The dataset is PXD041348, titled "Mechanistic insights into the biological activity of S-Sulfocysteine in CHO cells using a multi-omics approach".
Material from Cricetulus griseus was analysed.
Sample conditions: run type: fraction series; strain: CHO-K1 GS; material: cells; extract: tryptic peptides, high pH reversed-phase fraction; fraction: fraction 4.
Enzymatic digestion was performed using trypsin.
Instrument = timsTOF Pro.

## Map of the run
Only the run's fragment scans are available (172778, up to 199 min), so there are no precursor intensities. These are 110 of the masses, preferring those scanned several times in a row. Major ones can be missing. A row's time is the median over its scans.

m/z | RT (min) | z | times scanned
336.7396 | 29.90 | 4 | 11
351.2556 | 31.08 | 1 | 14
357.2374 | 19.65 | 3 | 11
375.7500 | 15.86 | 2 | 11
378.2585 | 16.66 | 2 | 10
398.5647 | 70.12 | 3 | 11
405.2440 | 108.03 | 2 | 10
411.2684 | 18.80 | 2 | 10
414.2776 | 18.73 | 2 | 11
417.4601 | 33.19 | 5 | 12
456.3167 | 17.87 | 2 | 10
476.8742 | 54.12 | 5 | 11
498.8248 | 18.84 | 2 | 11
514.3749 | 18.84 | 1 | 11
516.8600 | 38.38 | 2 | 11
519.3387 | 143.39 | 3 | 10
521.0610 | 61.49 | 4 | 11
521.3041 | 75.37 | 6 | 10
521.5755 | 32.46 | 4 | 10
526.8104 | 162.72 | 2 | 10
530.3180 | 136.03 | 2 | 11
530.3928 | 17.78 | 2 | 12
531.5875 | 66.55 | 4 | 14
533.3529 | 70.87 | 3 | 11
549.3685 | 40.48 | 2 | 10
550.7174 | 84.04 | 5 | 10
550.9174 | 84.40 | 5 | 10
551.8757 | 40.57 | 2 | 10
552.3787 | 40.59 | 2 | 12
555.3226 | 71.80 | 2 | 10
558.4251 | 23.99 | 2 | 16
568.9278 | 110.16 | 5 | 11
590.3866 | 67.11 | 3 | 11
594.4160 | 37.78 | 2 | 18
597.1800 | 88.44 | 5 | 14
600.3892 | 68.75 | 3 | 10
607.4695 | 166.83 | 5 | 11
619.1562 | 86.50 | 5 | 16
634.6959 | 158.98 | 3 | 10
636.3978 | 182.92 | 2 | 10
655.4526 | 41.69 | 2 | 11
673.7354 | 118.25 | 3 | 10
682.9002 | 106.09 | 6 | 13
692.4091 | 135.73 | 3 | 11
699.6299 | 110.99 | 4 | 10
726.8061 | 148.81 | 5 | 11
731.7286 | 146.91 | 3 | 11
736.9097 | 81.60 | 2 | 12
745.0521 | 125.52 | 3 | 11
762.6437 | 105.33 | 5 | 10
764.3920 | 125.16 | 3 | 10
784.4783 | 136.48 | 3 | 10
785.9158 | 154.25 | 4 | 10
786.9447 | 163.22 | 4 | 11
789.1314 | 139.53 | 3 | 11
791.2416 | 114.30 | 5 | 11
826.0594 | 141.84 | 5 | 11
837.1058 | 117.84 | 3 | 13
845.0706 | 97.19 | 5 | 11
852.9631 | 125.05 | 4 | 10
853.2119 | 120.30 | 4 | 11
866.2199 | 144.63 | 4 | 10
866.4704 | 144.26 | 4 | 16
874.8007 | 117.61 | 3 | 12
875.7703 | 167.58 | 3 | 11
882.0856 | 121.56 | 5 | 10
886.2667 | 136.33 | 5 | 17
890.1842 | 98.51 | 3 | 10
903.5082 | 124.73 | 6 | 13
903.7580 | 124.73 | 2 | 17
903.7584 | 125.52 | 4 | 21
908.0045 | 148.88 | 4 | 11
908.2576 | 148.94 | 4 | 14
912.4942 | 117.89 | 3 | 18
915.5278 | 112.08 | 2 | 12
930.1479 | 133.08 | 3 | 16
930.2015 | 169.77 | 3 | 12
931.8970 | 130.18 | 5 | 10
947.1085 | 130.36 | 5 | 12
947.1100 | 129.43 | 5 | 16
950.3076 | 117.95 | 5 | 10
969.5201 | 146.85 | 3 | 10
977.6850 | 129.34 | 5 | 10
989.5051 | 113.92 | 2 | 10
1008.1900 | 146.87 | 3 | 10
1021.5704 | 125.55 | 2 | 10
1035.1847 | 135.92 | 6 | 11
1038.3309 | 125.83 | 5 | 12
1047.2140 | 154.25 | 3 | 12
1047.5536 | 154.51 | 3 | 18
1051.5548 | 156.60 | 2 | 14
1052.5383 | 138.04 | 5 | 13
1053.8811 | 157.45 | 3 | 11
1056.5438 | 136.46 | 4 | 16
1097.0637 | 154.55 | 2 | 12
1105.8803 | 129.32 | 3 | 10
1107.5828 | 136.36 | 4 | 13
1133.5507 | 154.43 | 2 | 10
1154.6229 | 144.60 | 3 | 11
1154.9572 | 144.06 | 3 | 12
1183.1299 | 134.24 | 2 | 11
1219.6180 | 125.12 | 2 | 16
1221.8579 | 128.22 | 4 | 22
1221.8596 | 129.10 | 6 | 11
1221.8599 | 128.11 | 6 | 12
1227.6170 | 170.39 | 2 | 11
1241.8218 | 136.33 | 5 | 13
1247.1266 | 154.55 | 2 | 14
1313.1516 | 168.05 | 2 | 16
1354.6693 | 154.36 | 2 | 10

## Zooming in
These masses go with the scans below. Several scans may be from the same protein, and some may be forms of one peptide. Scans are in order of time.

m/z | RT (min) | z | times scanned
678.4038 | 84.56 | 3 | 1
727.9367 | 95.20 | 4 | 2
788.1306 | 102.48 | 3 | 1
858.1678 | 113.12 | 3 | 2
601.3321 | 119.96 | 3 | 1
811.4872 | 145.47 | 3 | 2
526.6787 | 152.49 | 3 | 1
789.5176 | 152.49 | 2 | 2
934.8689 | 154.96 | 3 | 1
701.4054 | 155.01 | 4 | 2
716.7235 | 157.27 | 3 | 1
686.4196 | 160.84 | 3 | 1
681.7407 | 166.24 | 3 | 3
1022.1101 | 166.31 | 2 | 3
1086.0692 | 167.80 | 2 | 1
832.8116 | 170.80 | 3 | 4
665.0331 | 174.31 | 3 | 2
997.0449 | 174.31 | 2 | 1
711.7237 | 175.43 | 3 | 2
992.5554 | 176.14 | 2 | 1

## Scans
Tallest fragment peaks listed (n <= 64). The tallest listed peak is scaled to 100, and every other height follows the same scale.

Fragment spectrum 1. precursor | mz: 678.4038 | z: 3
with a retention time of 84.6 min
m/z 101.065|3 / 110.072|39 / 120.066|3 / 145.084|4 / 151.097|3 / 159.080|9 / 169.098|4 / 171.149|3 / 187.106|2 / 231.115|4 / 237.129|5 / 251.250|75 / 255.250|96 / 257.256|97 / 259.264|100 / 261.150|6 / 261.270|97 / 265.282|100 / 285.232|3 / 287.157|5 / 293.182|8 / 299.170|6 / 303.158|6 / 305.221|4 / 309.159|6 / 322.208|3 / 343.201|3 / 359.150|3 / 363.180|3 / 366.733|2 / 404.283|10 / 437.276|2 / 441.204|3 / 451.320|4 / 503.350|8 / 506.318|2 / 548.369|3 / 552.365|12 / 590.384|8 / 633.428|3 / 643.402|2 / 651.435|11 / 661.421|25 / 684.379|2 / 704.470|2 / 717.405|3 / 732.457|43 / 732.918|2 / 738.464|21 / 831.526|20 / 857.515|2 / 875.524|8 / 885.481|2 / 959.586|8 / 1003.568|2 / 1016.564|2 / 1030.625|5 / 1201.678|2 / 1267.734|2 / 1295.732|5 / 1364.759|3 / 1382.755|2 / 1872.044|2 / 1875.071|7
Sequence: [TMTpro]-VVSAAVQAQHSVTK[TMTpro]
Match confidence: 99%
Peak identities: 451.320 y1, 552.365 y2, 651.435 y3, 738.464 y4, 875.524 y5, 404.283 b1, 503.350 b2, 590.384 b3, 661.421 b4, 732.457 b5, 831.526 b6, 959.586 b7, 1030.625 b8, 1295.732 b10, 1382.755 b11, 633.428 y3-H2O, 857.515 y5-H2O, 643.402 b4-H2O, 1364.759 b11-H2O, 732.918 b12-NH3++, 299.170 int. AVQ, 110.072 imm(H)

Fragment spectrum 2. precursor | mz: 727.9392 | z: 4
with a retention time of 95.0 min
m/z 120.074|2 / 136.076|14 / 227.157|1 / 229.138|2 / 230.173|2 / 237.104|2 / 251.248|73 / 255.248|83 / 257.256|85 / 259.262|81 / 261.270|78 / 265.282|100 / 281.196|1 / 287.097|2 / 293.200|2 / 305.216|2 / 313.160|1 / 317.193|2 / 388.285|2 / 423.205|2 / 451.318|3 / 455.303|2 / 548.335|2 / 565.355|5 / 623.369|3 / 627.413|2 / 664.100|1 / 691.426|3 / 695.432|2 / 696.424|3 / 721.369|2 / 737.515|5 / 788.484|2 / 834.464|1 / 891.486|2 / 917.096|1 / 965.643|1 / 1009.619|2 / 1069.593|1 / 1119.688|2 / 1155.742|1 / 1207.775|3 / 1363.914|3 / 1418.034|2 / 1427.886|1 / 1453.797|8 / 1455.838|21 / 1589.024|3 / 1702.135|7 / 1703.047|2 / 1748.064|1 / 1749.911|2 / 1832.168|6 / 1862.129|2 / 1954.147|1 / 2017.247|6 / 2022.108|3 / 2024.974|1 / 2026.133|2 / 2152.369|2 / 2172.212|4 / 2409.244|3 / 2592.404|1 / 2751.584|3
Sequence: [TMTpro]-K[TMTpro]PPK[TMTpro]PQLMANYYNK[TMTpro]
Match confidence: 90%
Peak identities: 451.318 y1, 565.355 y2, 891.486 y4, 2172.212 y13, 737.515 b1, 1363.914 b4, 1589.024 b6, 1702.135 b7, 917.096 b8++, 1009.619 b10++, 548.335 y2-NH3, 136.076 imm(Y)

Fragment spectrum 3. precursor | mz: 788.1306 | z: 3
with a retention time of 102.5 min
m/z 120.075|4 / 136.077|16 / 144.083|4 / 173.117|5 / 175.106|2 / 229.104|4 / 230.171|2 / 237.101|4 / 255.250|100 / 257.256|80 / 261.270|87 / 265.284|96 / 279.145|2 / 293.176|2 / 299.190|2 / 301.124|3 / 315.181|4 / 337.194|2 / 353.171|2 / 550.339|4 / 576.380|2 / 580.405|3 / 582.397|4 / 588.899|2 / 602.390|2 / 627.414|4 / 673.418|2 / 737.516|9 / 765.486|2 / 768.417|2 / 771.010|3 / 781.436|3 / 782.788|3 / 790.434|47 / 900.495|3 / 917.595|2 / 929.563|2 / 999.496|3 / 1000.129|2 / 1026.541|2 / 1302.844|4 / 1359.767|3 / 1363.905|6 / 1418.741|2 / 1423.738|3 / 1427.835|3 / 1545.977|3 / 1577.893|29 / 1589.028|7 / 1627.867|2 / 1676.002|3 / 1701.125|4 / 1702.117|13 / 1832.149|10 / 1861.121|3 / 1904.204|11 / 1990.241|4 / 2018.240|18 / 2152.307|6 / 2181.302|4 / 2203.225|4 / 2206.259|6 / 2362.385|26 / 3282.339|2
Compared with scan 2, this peptide measures about 546.36 Da lighter. Recurring here: scan 2's b1, b6 and b7.
Sequence: [TMTpro]-K[TMTpro]PPK[TMTpro]PQLMANYY
Match confidence: 75%
Peak identities: 737.516 b1, 1589.028 b6, 1702.117 b7, 1904.204 b9, 2018.240 b10, 2181.302 b11, 1990.241 a10, 2362.385 precursor, 136.077 imm(Y)

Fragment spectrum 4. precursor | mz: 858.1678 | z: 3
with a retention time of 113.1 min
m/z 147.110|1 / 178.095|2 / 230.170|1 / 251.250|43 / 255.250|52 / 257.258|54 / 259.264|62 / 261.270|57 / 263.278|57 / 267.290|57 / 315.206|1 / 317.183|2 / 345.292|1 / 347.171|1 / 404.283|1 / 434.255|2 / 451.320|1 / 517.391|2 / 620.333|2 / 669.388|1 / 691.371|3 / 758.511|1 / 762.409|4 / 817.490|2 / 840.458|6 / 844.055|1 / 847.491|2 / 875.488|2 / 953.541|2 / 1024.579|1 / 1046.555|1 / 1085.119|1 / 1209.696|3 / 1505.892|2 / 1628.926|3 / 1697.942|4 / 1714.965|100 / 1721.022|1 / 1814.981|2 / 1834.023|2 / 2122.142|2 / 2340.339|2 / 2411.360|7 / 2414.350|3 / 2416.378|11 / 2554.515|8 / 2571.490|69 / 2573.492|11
Sequence: [TMTpro]-VIQLADK[TMTpro]EQSNWTK[TMTpro]
Match confidence: 90%
Peak identities: 451.320 y1, 1628.926 y8, 1814.981 y10, 1085.119 y13++, 404.283 b1, 758.511 b4, 1505.892 b8, 817.490 b9++, 1721.022 b10, 2122.142 b13
Likely interfering peptide: [TMTpro]-EWAALGNMSK[TMTpro] [z=2] - 620.333 b2, 669.388 y3, 691.371 b3, 762.409 b4, 840.458 y5, 953.541 y6, 1024.579 y7, 1046.555 b7

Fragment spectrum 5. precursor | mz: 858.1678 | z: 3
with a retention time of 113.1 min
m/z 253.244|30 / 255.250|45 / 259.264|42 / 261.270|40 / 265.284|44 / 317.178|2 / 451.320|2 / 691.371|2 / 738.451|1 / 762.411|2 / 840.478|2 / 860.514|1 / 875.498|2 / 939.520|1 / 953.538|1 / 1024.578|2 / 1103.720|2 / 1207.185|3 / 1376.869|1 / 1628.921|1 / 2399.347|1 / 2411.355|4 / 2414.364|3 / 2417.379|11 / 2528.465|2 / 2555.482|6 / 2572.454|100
Sequence: [TMTpro]-VIQLADK[TMTpro]EQSNWTK[TMTpro]
Match confidence: 90%
Peak identities: 451.320 y1, 738.451 y3, 939.520 y5, 1628.921 y8, 1376.869 b7
Likely interfering peptide: [TMTpro]-EWAALGNMSK[TMTpro] [z=2] - 691.371 b3, 762.411 b4, 875.498 b5, 953.538 y6, 1024.578 y7

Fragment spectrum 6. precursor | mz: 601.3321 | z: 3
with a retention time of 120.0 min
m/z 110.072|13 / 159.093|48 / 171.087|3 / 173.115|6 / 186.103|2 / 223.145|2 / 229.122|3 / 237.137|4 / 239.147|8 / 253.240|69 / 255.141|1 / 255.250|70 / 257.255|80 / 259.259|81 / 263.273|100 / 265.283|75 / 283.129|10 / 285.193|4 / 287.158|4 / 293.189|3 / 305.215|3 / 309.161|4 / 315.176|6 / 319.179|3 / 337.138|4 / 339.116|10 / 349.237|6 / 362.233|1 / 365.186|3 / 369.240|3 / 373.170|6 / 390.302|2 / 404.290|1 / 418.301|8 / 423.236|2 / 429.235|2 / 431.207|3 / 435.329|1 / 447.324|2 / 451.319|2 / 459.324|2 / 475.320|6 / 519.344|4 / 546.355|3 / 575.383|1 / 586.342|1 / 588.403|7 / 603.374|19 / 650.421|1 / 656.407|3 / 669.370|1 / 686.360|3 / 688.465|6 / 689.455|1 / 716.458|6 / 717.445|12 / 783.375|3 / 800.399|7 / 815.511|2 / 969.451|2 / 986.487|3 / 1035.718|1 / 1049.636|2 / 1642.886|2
Sequence: [TMTpro]-GILEVWNTQQGPR
Match confidence: 90%
Peak identities: 686.360 y6, 800.399 y7, 986.487 y8, 362.233 b1, 475.320 b2, 588.403 b3, 717.445 b4, 255.141 y2-NH3, 783.375 y7-NH3, 969.451 y8-NH3, 447.324 a2, 689.455 a4, 159.093 imm(W), 305.215 cleaved tag

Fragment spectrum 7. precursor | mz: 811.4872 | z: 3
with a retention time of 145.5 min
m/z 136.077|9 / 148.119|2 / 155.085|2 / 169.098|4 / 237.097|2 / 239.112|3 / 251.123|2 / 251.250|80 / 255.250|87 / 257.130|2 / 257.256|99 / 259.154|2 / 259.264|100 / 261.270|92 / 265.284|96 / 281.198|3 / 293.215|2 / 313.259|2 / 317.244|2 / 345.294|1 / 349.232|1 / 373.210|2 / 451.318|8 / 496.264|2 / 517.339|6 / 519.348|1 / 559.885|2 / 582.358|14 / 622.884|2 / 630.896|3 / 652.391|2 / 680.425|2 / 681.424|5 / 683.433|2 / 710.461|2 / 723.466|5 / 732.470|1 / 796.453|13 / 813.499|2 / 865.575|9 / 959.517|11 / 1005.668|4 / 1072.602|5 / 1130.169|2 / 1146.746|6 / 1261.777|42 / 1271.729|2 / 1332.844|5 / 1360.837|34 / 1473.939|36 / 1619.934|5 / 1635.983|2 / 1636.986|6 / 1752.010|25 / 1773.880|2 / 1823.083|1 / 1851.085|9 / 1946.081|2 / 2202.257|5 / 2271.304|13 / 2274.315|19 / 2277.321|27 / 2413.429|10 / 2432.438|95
Sequence: [TMTpro]-K[TMTpro]QPALDVLYDVMK[TMTpro]
Match confidence: 99%
Peak identities: 451.318 y1, 582.358 y2, 681.424 y3, 796.453 y4, 959.517 y5, 1072.602 y6, 865.575 b2, 517.339 b4++, 1146.746 b5, 1261.777 b6, 1360.837 b7, 1473.939 b8, 1636.986 b9, 1752.010 b10, 1851.085 b11, 622.884 b6-NH3++, 1332.844 a7, 1823.083 a11, 2432.438 precursor, 136.077 imm(Y)

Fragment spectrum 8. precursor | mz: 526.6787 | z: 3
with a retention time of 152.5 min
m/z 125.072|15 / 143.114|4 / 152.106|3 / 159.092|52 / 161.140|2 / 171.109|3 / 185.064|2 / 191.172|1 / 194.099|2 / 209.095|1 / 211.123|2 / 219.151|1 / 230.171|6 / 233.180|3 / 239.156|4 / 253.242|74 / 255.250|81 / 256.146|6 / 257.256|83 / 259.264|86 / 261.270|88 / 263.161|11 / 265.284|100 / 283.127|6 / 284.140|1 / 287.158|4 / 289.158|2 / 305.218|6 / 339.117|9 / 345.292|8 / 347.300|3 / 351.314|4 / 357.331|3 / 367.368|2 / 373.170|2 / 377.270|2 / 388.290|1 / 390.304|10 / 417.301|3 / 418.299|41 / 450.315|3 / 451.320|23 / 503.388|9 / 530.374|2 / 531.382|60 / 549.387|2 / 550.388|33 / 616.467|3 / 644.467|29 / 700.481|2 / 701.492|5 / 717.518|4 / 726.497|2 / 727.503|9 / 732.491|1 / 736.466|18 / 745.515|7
Sequence: [TMTpro]-LLLTPWVK[TMTpro]
Match confidence: 99%
Peak identities: 451.320 y1, 550.388 y2, 736.466 y3, 418.299 b1, 531.382 b2, 644.467 b3, 745.515 b4, 727.503 b4-H2O, 390.304 a1, 503.388 a2, 616.467 a3, 717.518 a4, 159.092 imm(W)

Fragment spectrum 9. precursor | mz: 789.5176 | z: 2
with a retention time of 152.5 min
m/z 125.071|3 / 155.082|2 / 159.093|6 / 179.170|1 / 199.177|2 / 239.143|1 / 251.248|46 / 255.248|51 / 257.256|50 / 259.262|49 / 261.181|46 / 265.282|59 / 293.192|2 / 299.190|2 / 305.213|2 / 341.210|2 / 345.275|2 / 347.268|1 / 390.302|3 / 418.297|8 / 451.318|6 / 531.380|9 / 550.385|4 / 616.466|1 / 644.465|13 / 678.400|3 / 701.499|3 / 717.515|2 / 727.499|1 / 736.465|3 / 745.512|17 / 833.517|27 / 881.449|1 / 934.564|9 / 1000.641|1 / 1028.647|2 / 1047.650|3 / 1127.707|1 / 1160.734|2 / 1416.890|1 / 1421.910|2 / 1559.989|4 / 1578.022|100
Same neutral mass as scan 8, in a different charge state and at about the same time. Shared peaks include scan 8's b1, b2, b3, b4, y1, y2 and y3.
Sequence: [TMTpro]-LLLTPWVK[TMTpro]
Match confidence: 99%
Peak identities: 451.318 y1, 550.385 y2, 736.465 y3, 833.517 y4, 934.564 y5, 1047.650 y6, 1160.734 y7, 418.297 b1, 531.380 b2, 644.465 b3, 745.512 b4, 1028.647 b6, 1127.707 b7, 727.499 b4-H2O, 390.302 a1, 616.466 a3, 717.515 a4, 1000.641 a6, 1578.022 precursor, 159.093 imm(W), 305.213 cleaved tag

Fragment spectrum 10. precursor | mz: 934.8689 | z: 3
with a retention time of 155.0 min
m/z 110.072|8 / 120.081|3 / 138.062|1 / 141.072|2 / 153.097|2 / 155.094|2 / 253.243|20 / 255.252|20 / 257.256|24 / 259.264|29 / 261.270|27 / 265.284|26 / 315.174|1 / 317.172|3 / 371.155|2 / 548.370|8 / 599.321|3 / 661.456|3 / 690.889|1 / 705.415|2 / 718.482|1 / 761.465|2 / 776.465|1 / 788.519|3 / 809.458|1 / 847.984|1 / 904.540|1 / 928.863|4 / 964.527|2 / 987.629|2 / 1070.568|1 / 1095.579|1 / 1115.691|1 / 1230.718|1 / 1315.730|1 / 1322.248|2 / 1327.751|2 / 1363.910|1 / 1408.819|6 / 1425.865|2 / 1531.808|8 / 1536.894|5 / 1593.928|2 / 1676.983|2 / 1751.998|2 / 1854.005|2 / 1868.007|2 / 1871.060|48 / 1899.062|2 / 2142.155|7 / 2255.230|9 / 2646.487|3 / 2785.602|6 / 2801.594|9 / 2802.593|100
Sequence: [TMTpro]-EILTLLQGVHQGTGFQDIPK[TMTpro]
Match confidence: 99%
Peak identities: 548.370 y2, 661.456 y3, 904.540 y5, 1531.808 y11, 761.465 b4, 987.629 b6, 1115.691 b7, 1536.894 b11, 1593.928 b12, 847.984 b13++, 1751.998 b14, 1899.062 b15, 2142.155 b17, 2255.230 b18, 1676.983 b13-H2O, 1871.060 a15, 928.863 precursor-H2O+++, 2802.593 precursor, 110.072 imm(H), 120.081 imm(F)

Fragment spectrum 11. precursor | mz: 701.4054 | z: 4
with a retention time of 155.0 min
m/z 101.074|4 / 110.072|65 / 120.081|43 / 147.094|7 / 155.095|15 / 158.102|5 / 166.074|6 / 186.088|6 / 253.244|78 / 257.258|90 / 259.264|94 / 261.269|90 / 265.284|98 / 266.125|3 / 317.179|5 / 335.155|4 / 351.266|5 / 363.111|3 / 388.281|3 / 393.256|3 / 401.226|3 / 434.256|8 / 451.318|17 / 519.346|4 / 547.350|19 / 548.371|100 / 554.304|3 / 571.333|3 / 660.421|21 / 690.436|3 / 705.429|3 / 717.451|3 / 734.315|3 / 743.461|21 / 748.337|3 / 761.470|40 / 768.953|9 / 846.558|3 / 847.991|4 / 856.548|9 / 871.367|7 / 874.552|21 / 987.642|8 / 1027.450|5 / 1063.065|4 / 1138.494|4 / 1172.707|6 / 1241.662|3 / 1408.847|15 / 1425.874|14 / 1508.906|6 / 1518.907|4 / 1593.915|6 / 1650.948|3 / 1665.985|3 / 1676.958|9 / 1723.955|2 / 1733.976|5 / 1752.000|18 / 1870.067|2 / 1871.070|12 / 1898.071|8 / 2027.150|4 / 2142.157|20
Same neutral mass as scan 10, in a different charge state and at about the same time. The peaks in common include that scan's b4, b6, b12, b13++, b14, b17 and y2.
Sequence: [TMTpro]-EILTLLQGVHQGTGFQDIPK[TMTpro]
Match confidence: 99%
Peak identities: 451.318 y1, 548.371 y2, 434.256 b1, 547.350 b2, 660.421 b3, 761.470 b4, 874.552 b5, 987.642 b6, 1172.707 b8, 1408.847 b10, 768.953 b11++, 1593.915 b12, 847.991 b13++, 1752.000 b14, 2027.150 b16, 2142.157 b17, 743.461 b4-H2O, 856.548 b5-H2O, 1518.907 b11-H2O, 1676.958 b13-H2O, 1733.976 b14-H2O, 1063.065 b17-NH3++, 519.346 a2, 846.558 a5, 186.088 int. QG, 266.125 int. HQ, 110.072 imm(H), 120.081 imm(F)

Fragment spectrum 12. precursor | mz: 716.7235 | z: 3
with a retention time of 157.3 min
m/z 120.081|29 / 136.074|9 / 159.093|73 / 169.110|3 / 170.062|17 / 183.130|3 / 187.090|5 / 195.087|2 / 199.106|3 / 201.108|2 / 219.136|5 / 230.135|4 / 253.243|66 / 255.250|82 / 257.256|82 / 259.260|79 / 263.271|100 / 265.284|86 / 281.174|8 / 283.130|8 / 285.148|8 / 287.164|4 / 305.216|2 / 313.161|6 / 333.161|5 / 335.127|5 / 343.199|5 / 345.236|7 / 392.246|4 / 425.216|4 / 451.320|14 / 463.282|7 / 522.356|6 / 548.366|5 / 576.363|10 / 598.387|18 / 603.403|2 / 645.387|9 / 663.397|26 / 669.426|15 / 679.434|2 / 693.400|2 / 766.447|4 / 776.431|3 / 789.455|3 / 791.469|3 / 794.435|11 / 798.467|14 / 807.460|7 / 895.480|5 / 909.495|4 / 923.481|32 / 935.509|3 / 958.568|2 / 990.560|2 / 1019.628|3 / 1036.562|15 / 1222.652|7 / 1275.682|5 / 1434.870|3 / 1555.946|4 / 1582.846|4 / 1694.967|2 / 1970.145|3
Sequence: [TMTpro]-SAISMELWQEAFK[TMTpro]
Match confidence: 99%
Peak identities: 451.320 y1, 598.387 y2, 669.426 y3, 798.467 y4, 392.246 b1, 463.282 b2, 576.363 b3, 663.397 b4, 794.435 b5, 923.481 b6, 1036.562 b7, 1222.652 b8, 909.495 y5-NH3, 645.387 b4-H2O, 776.431 b5-H2O, 548.366 a3, 766.447 a5, 895.480 a6, 120.081 imm(F), 159.093 imm(W), 305.216 cleaved tag

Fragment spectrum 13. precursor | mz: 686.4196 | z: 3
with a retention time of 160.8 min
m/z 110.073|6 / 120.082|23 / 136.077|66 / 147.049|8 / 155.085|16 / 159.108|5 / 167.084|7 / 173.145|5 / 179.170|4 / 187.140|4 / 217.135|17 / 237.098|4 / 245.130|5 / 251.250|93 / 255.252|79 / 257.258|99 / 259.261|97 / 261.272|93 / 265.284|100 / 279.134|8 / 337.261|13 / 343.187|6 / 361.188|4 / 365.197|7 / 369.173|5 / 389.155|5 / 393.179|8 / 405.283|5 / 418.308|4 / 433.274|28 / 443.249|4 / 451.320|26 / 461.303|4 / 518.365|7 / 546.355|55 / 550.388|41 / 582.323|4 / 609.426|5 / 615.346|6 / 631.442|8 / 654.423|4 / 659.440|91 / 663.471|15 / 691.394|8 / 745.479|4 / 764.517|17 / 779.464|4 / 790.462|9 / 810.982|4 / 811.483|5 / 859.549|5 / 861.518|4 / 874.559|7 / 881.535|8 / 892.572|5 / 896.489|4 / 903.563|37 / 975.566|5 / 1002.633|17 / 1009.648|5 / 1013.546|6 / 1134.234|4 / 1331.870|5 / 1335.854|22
Sequence: [TMTpro]-QILPFVYQTIVK[TMTpro]
Match confidence: 90%
Peak identities: 451.320 y1, 550.388 y2, 663.471 y3, 764.517 y4, 892.572 y5, 433.274 b1, 546.355 b2, 659.440 b3, 903.563 b5, 1002.633 b6, 874.559 y5-H2O, 405.283 a1, 518.365 a2, 631.442 a3, 393.179 int. YQT, 120.082 imm(F), 136.077 imm(Y)

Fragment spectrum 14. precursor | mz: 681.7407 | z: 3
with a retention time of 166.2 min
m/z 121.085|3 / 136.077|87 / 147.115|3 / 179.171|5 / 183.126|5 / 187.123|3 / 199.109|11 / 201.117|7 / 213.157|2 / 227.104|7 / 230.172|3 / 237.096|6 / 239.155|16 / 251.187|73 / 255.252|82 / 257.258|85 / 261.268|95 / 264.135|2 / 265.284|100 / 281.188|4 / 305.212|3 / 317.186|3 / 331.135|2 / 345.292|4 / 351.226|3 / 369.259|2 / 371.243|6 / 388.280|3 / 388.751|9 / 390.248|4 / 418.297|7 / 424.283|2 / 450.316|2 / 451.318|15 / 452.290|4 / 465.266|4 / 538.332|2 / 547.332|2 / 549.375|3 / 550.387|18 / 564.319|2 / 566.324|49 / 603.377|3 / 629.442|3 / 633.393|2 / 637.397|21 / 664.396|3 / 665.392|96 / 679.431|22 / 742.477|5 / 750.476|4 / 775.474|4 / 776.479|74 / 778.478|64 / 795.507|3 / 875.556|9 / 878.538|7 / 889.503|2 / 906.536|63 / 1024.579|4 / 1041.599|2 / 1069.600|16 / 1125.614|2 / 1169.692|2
Sequence: [TMTpro]-FNVLQYVVPEVK[TMTpro]
Match confidence: 99%
Peak identities: 451.318 y1, 550.387 y2, 679.431 y3, 776.479 y4, 388.751 y4++, 875.556 y5, 452.290 b1, 566.324 b2, 665.392 b3, 778.478 b4, 906.536 b5, 1069.600 b6, 889.503 b5-NH3, 424.283 a1, 538.332 a2, 637.397 a3, 878.538 a5, 1041.599 a6, 199.109 int. PE-CO, 227.104 int. PE, 136.077 imm(Y), 305.212 cleaved tag

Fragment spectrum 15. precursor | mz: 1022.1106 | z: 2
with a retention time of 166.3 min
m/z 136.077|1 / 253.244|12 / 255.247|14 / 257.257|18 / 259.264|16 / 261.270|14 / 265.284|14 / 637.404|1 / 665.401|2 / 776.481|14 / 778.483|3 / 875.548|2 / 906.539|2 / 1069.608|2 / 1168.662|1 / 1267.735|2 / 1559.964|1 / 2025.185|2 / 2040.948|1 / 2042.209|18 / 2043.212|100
Same neutral mass as scan 14, at another charge and at about the same time. The peaks in common include scan 14's b3, b4, b5, b6, y4 and y5.
Sequence: [TMTpro]-FNVLQYVVPEVK[TMTpro]
Match confidence: 90%
Peak identities: 776.481 y4, 875.548 y5, 665.401 b3, 778.483 b4, 906.539 b5, 1069.608 b6, 1168.662 b7, 1267.735 b8, 637.404 a3, 2043.212 precursor, 136.077 imm(Y)

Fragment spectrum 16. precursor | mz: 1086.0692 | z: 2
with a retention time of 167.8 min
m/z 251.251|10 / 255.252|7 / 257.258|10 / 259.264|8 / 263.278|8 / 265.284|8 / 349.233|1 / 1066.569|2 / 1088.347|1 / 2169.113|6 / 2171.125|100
Sequence: [TMTpro]-IC[Carbamidomethyl]SLVGMPQPDFSFLR
Match confidence: 60%
Peak identities: 2171.125 precursor

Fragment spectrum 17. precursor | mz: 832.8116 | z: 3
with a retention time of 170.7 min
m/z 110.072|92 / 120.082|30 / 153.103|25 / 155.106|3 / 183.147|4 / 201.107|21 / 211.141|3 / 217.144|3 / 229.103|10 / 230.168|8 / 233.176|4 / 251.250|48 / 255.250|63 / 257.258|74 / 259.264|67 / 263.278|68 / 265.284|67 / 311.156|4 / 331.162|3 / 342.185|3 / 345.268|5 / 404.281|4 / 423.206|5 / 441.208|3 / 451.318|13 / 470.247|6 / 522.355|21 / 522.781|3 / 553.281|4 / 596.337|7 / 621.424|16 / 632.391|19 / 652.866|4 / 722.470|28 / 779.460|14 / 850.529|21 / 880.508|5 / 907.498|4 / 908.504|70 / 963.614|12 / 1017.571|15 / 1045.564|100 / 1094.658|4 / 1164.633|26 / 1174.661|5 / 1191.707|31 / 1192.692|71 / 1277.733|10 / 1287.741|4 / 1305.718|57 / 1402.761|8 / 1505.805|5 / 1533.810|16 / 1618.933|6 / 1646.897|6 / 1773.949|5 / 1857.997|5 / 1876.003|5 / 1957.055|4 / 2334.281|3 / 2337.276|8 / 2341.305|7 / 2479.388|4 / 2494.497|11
Sequence: [TMTpro]-VLDFEHFLPMLQTVAK[TMTpro]
Match confidence: 99%
Peak identities: 451.318 y1, 522.355 y2, 621.424 y3, 722.470 y4, 850.529 y5, 963.614 y6, 1094.658 y7, 1191.707 y8, 404.281 b1, 632.391 b3, 779.460 b4, 908.504 b5, 1045.564 b6, 1305.718 b8, 1402.761 b9, 1533.810 b10, 1646.897 b11, 1876.003 b13, 1857.997 b13-H2O, 1957.055 b14-H2O, 880.508 a5, 1017.571 a6, 1505.805 a10, 342.185 int. LPM, 110.072 imm(H), 120.082 imm(F)

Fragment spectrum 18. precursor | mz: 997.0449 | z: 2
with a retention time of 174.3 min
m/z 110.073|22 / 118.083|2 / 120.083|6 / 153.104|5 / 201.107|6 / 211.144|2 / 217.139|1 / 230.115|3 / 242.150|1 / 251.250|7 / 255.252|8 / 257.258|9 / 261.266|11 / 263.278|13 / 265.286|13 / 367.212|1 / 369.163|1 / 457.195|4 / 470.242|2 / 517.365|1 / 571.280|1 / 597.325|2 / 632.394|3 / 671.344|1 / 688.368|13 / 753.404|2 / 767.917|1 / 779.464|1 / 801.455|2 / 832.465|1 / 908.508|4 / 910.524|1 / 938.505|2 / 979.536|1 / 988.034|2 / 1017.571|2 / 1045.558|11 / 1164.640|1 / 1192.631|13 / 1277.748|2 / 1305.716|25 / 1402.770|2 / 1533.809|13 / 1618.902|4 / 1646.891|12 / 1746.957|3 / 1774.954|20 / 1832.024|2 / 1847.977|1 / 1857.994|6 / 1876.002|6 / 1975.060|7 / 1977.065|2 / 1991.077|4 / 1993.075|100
Compared with scan 17, the neutral mass is about 503.34 Da lighter. Shared peaks include that scan's b4, b5, b6, b8, b9, b10, b11 and b13. Moved by the same mass: that scan's y8 to 688.368 (y6 here).
Sequence: [TMTpro]-VLDFEHFLPMLQTV
Match confidence: 99%
Peak identities: 688.368 y6, 801.455 y7, 517.365 b2, 632.394 b3, 779.464 b4, 908.508 b5, 1045.558 b6, 1192.631 b7, 1305.716 b8, 1402.770 b9, 1533.809 b10, 1646.891 b11, 1774.954 b12, 1876.002 b13, 938.505 b13++, 671.344 y6-NH3, 1857.994 b13-H2O, 1017.571 a6, 1164.640 a7, 1618.902 a11, 1746.957 a12, 988.034 precursor-H2O++, 1993.075 precursor, 211.144 int. LP, 230.115 int. QT, 242.150 int. LQ, 470.242 int. PMLQ, 110.073 imm(H), 120.083 imm(F)

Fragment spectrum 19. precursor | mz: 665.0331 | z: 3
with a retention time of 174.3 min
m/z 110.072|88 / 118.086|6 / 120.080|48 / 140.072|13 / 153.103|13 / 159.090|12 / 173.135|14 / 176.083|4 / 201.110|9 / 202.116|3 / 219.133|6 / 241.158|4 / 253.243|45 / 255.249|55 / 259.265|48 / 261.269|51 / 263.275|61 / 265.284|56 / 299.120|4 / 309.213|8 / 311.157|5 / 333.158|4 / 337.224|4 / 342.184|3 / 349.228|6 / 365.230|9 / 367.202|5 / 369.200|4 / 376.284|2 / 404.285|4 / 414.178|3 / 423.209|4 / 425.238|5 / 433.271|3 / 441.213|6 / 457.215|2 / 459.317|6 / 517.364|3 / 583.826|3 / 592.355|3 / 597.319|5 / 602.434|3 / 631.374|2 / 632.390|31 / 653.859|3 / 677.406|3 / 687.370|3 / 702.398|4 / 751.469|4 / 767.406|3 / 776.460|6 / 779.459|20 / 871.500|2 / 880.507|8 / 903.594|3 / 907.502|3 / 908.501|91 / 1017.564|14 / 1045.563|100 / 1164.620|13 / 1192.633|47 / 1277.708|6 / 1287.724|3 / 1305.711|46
The same neutral mass as scan 18, in a different charge state and at about the same time. Recurring here: that scan's b2, b3, b4, b5, b6, b7 and b8.
Sequence: [TMTpro]-VLDFEHFLPMLQTV
Match confidence: 99%
Peak identities: 118.086 y1, 219.133 y2, 404.285 b1, 517.364 b2, 632.390 b3, 779.459 b4, 908.501 b5, 1045.563 b6, 1192.633 b7, 1305.711 b8, 767.406 b10++, 376.284 a1, 751.469 a4, 880.507 a5, 1017.564 a6, 1277.708 a8, 342.184 int. LPM, 414.178 int. FEH, 110.072 imm(H), 120.080 imm(F)

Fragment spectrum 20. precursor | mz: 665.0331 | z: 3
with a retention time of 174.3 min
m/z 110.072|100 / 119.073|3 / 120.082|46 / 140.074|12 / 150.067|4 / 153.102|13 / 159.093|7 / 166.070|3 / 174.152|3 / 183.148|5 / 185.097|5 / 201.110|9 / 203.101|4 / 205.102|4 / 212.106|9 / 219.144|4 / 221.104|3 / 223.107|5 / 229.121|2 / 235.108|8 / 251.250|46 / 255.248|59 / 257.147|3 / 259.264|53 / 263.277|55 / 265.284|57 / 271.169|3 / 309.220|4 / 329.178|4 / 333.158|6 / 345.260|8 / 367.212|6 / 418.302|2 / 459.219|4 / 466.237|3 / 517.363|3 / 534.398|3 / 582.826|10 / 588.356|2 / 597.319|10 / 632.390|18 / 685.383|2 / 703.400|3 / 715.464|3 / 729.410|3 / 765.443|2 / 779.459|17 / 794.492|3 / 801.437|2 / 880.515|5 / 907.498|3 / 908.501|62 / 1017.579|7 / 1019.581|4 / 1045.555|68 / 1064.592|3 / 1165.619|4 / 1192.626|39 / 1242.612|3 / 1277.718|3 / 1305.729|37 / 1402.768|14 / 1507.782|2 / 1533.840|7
Same precursor as scan 19 and at about the same time. The peaks in common include that scan's b2, b3, b4, b5, b6, b7 and b8.
Sequence: [TMTpro]-VLDFEHFLPMLQTV
Match confidence: 99%
Peak identities: 517.363 b2, 632.390 b3, 779.459 b4, 908.501 b5, 1045.555 b6, 1192.626 b7, 1305.729 b8, 1402.768 b9, 329.178 y3-H2O, 1277.718 a8, 110.072 imm(H), 120.082 imm(F)

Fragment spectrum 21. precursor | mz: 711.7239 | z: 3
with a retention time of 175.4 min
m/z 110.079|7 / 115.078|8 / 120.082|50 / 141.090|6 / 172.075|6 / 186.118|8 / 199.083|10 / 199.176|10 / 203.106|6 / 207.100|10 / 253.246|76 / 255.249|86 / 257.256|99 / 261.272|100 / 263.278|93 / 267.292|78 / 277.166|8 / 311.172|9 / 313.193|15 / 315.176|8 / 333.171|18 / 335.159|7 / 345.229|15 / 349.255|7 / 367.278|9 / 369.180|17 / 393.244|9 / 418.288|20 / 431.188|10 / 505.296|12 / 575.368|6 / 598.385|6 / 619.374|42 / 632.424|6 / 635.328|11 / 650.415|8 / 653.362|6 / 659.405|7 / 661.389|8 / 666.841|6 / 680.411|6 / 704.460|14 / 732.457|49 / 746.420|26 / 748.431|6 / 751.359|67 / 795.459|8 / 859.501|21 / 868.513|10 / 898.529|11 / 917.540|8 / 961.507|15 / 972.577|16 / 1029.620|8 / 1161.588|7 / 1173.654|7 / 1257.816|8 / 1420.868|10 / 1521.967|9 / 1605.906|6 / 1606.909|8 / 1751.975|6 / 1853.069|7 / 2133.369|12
Sequence: [TMTpro]-EAMDPIAELLSQLSGVR
Match confidence: 90%
Peak identities: 746.420 y7, 859.501 y8, 972.577 y9, 505.296 b2, 751.359 b4, 961.507 b6, 1161.588 b8

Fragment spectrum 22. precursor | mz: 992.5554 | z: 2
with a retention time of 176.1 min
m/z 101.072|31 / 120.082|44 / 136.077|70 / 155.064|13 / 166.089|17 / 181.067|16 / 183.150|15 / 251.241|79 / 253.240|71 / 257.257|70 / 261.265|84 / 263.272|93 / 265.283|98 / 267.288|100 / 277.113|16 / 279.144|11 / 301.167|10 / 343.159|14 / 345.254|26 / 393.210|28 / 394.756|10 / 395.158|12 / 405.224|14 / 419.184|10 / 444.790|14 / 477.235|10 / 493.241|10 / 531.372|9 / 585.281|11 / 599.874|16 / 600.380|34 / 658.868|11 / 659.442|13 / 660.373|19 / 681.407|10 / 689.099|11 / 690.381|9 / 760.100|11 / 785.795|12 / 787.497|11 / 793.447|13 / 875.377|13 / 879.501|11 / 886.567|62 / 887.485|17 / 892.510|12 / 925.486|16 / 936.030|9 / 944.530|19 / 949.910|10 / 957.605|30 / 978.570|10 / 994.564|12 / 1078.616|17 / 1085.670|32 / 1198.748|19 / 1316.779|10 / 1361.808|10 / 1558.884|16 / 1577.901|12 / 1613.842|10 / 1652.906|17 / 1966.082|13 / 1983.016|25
Sequence: [TMTpro]-LLQQVAQIYQSIEF
Match confidence: 99%
Peak identities: 166.089 y1, 659.442 b3, 787.497 b4, 886.567 b5, 957.605 b6, 1085.670 b7, 1198.748 b8, 1361.808 b9, 477.235 y4-H2O, 1558.884 b11-H2O, 101.072 imm(Q), 120.082 imm(F), 136.077 imm(Y)

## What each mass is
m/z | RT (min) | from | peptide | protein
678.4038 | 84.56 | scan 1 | [TMTpro]-VVSAAVQAQHSVTK[TMTpro] | Rab3gap2
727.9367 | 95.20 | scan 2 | [TMTpro]-K[TMTpro]PPK[TMTpro]PQLMANYYNK[TMTpro] | Eif3a
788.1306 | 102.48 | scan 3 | [TMTpro]-K[TMTpro]PPK[TMTpro]PQLMANYY (uncertain) | Eif3a, if the peptide is right
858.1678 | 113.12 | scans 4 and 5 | [TMTpro]-VIQLADK[TMTpro]EQSNWTK[TMTpro] | Xrn1
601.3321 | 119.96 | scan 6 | [TMTpro]-GILEVWNTQQGPR | Rab3gap2
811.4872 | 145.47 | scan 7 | [TMTpro]-K[TMTpro]QPALDVLYDVMK[TMTpro] | Eif3a
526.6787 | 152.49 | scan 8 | [TMTpro]-LLLTPWVK[TMTpro] | Eif3a
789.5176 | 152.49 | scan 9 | [TMTpro]-LLLTPWVK[TMTpro] | Eif3a
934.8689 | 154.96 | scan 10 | [TMTpro]-EILTLLQGVHQGTGFQDIPK[TMTpro] | TSN
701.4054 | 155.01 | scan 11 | [TMTpro]-EILTLLQGVHQGTGFQDIPK[TMTpro] | TSN
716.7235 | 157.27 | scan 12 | [TMTpro]-SAISMELWQEAFK[TMTpro] | Eif3a
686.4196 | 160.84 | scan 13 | [TMTpro]-QILPFVYQTIVK[TMTpro] | Xrn1
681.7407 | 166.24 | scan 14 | [TMTpro]-FNVLQYVVPEVK[TMTpro] | Eif3a
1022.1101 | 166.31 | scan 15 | [TMTpro]-FNVLQYVVPEVK[TMTpro] | Eif3a
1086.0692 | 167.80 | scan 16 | [TMTpro]-IC[Carbamidomethyl]SLVGMPQPDFSFLR (uncertain) | Xrn1, if the peptide is right
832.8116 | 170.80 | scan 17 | [TMTpro]-VLDFEHFLPMLQTVAK[TMTpro] | Myl6
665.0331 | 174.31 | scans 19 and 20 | [TMTpro]-VLDFEHFLPMLQTV | Myl6
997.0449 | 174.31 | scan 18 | [TMTpro]-VLDFEHFLPMLQTV | Myl6
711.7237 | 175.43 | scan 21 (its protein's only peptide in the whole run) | [TMTpro]-EAMDPIAELLSQLSGVR | Kcmf1 (rests on one peptide)
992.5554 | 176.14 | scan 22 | [TMTpro]-LLQQVAQIYQSIEF | Eif3a

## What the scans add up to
- Scans 1 and 6: 2 peptides of RAB3 GTPase activating protein subunit 2 (Rab3gap2, A0A8C2LGW3). These scans cover residues 472-484 and 1219-1232 of its 1389 residues.
- Scans 2, 7, 8, 9, 12, 14, 15 and 22: 6 peptides of Eukaryotic translation initiation factor 3 subunit A (Eif3a, A0A8C2LEX6). These scans cover residues 24-36, 144-151, 239-251, 265-278, 377-388 and 439-452 of its 1361 residues. Scan 3 may belong here too.
- Scans 4, 5 and 13: 2 peptides of 5'-3' exoribonuclease 1 (Xrn1, G3GSY8). These scans cover residues 759-772 and 823-834 of its 1726 residues. Scan 16 may belong here too.
- Scans 17, 18, 19 and 20: 2 peptides of Myosin light polypeptide 6 isoform X1 (Myl6, A0A9J7J4R3). These scans cover residues 64-79 of its 152 residues.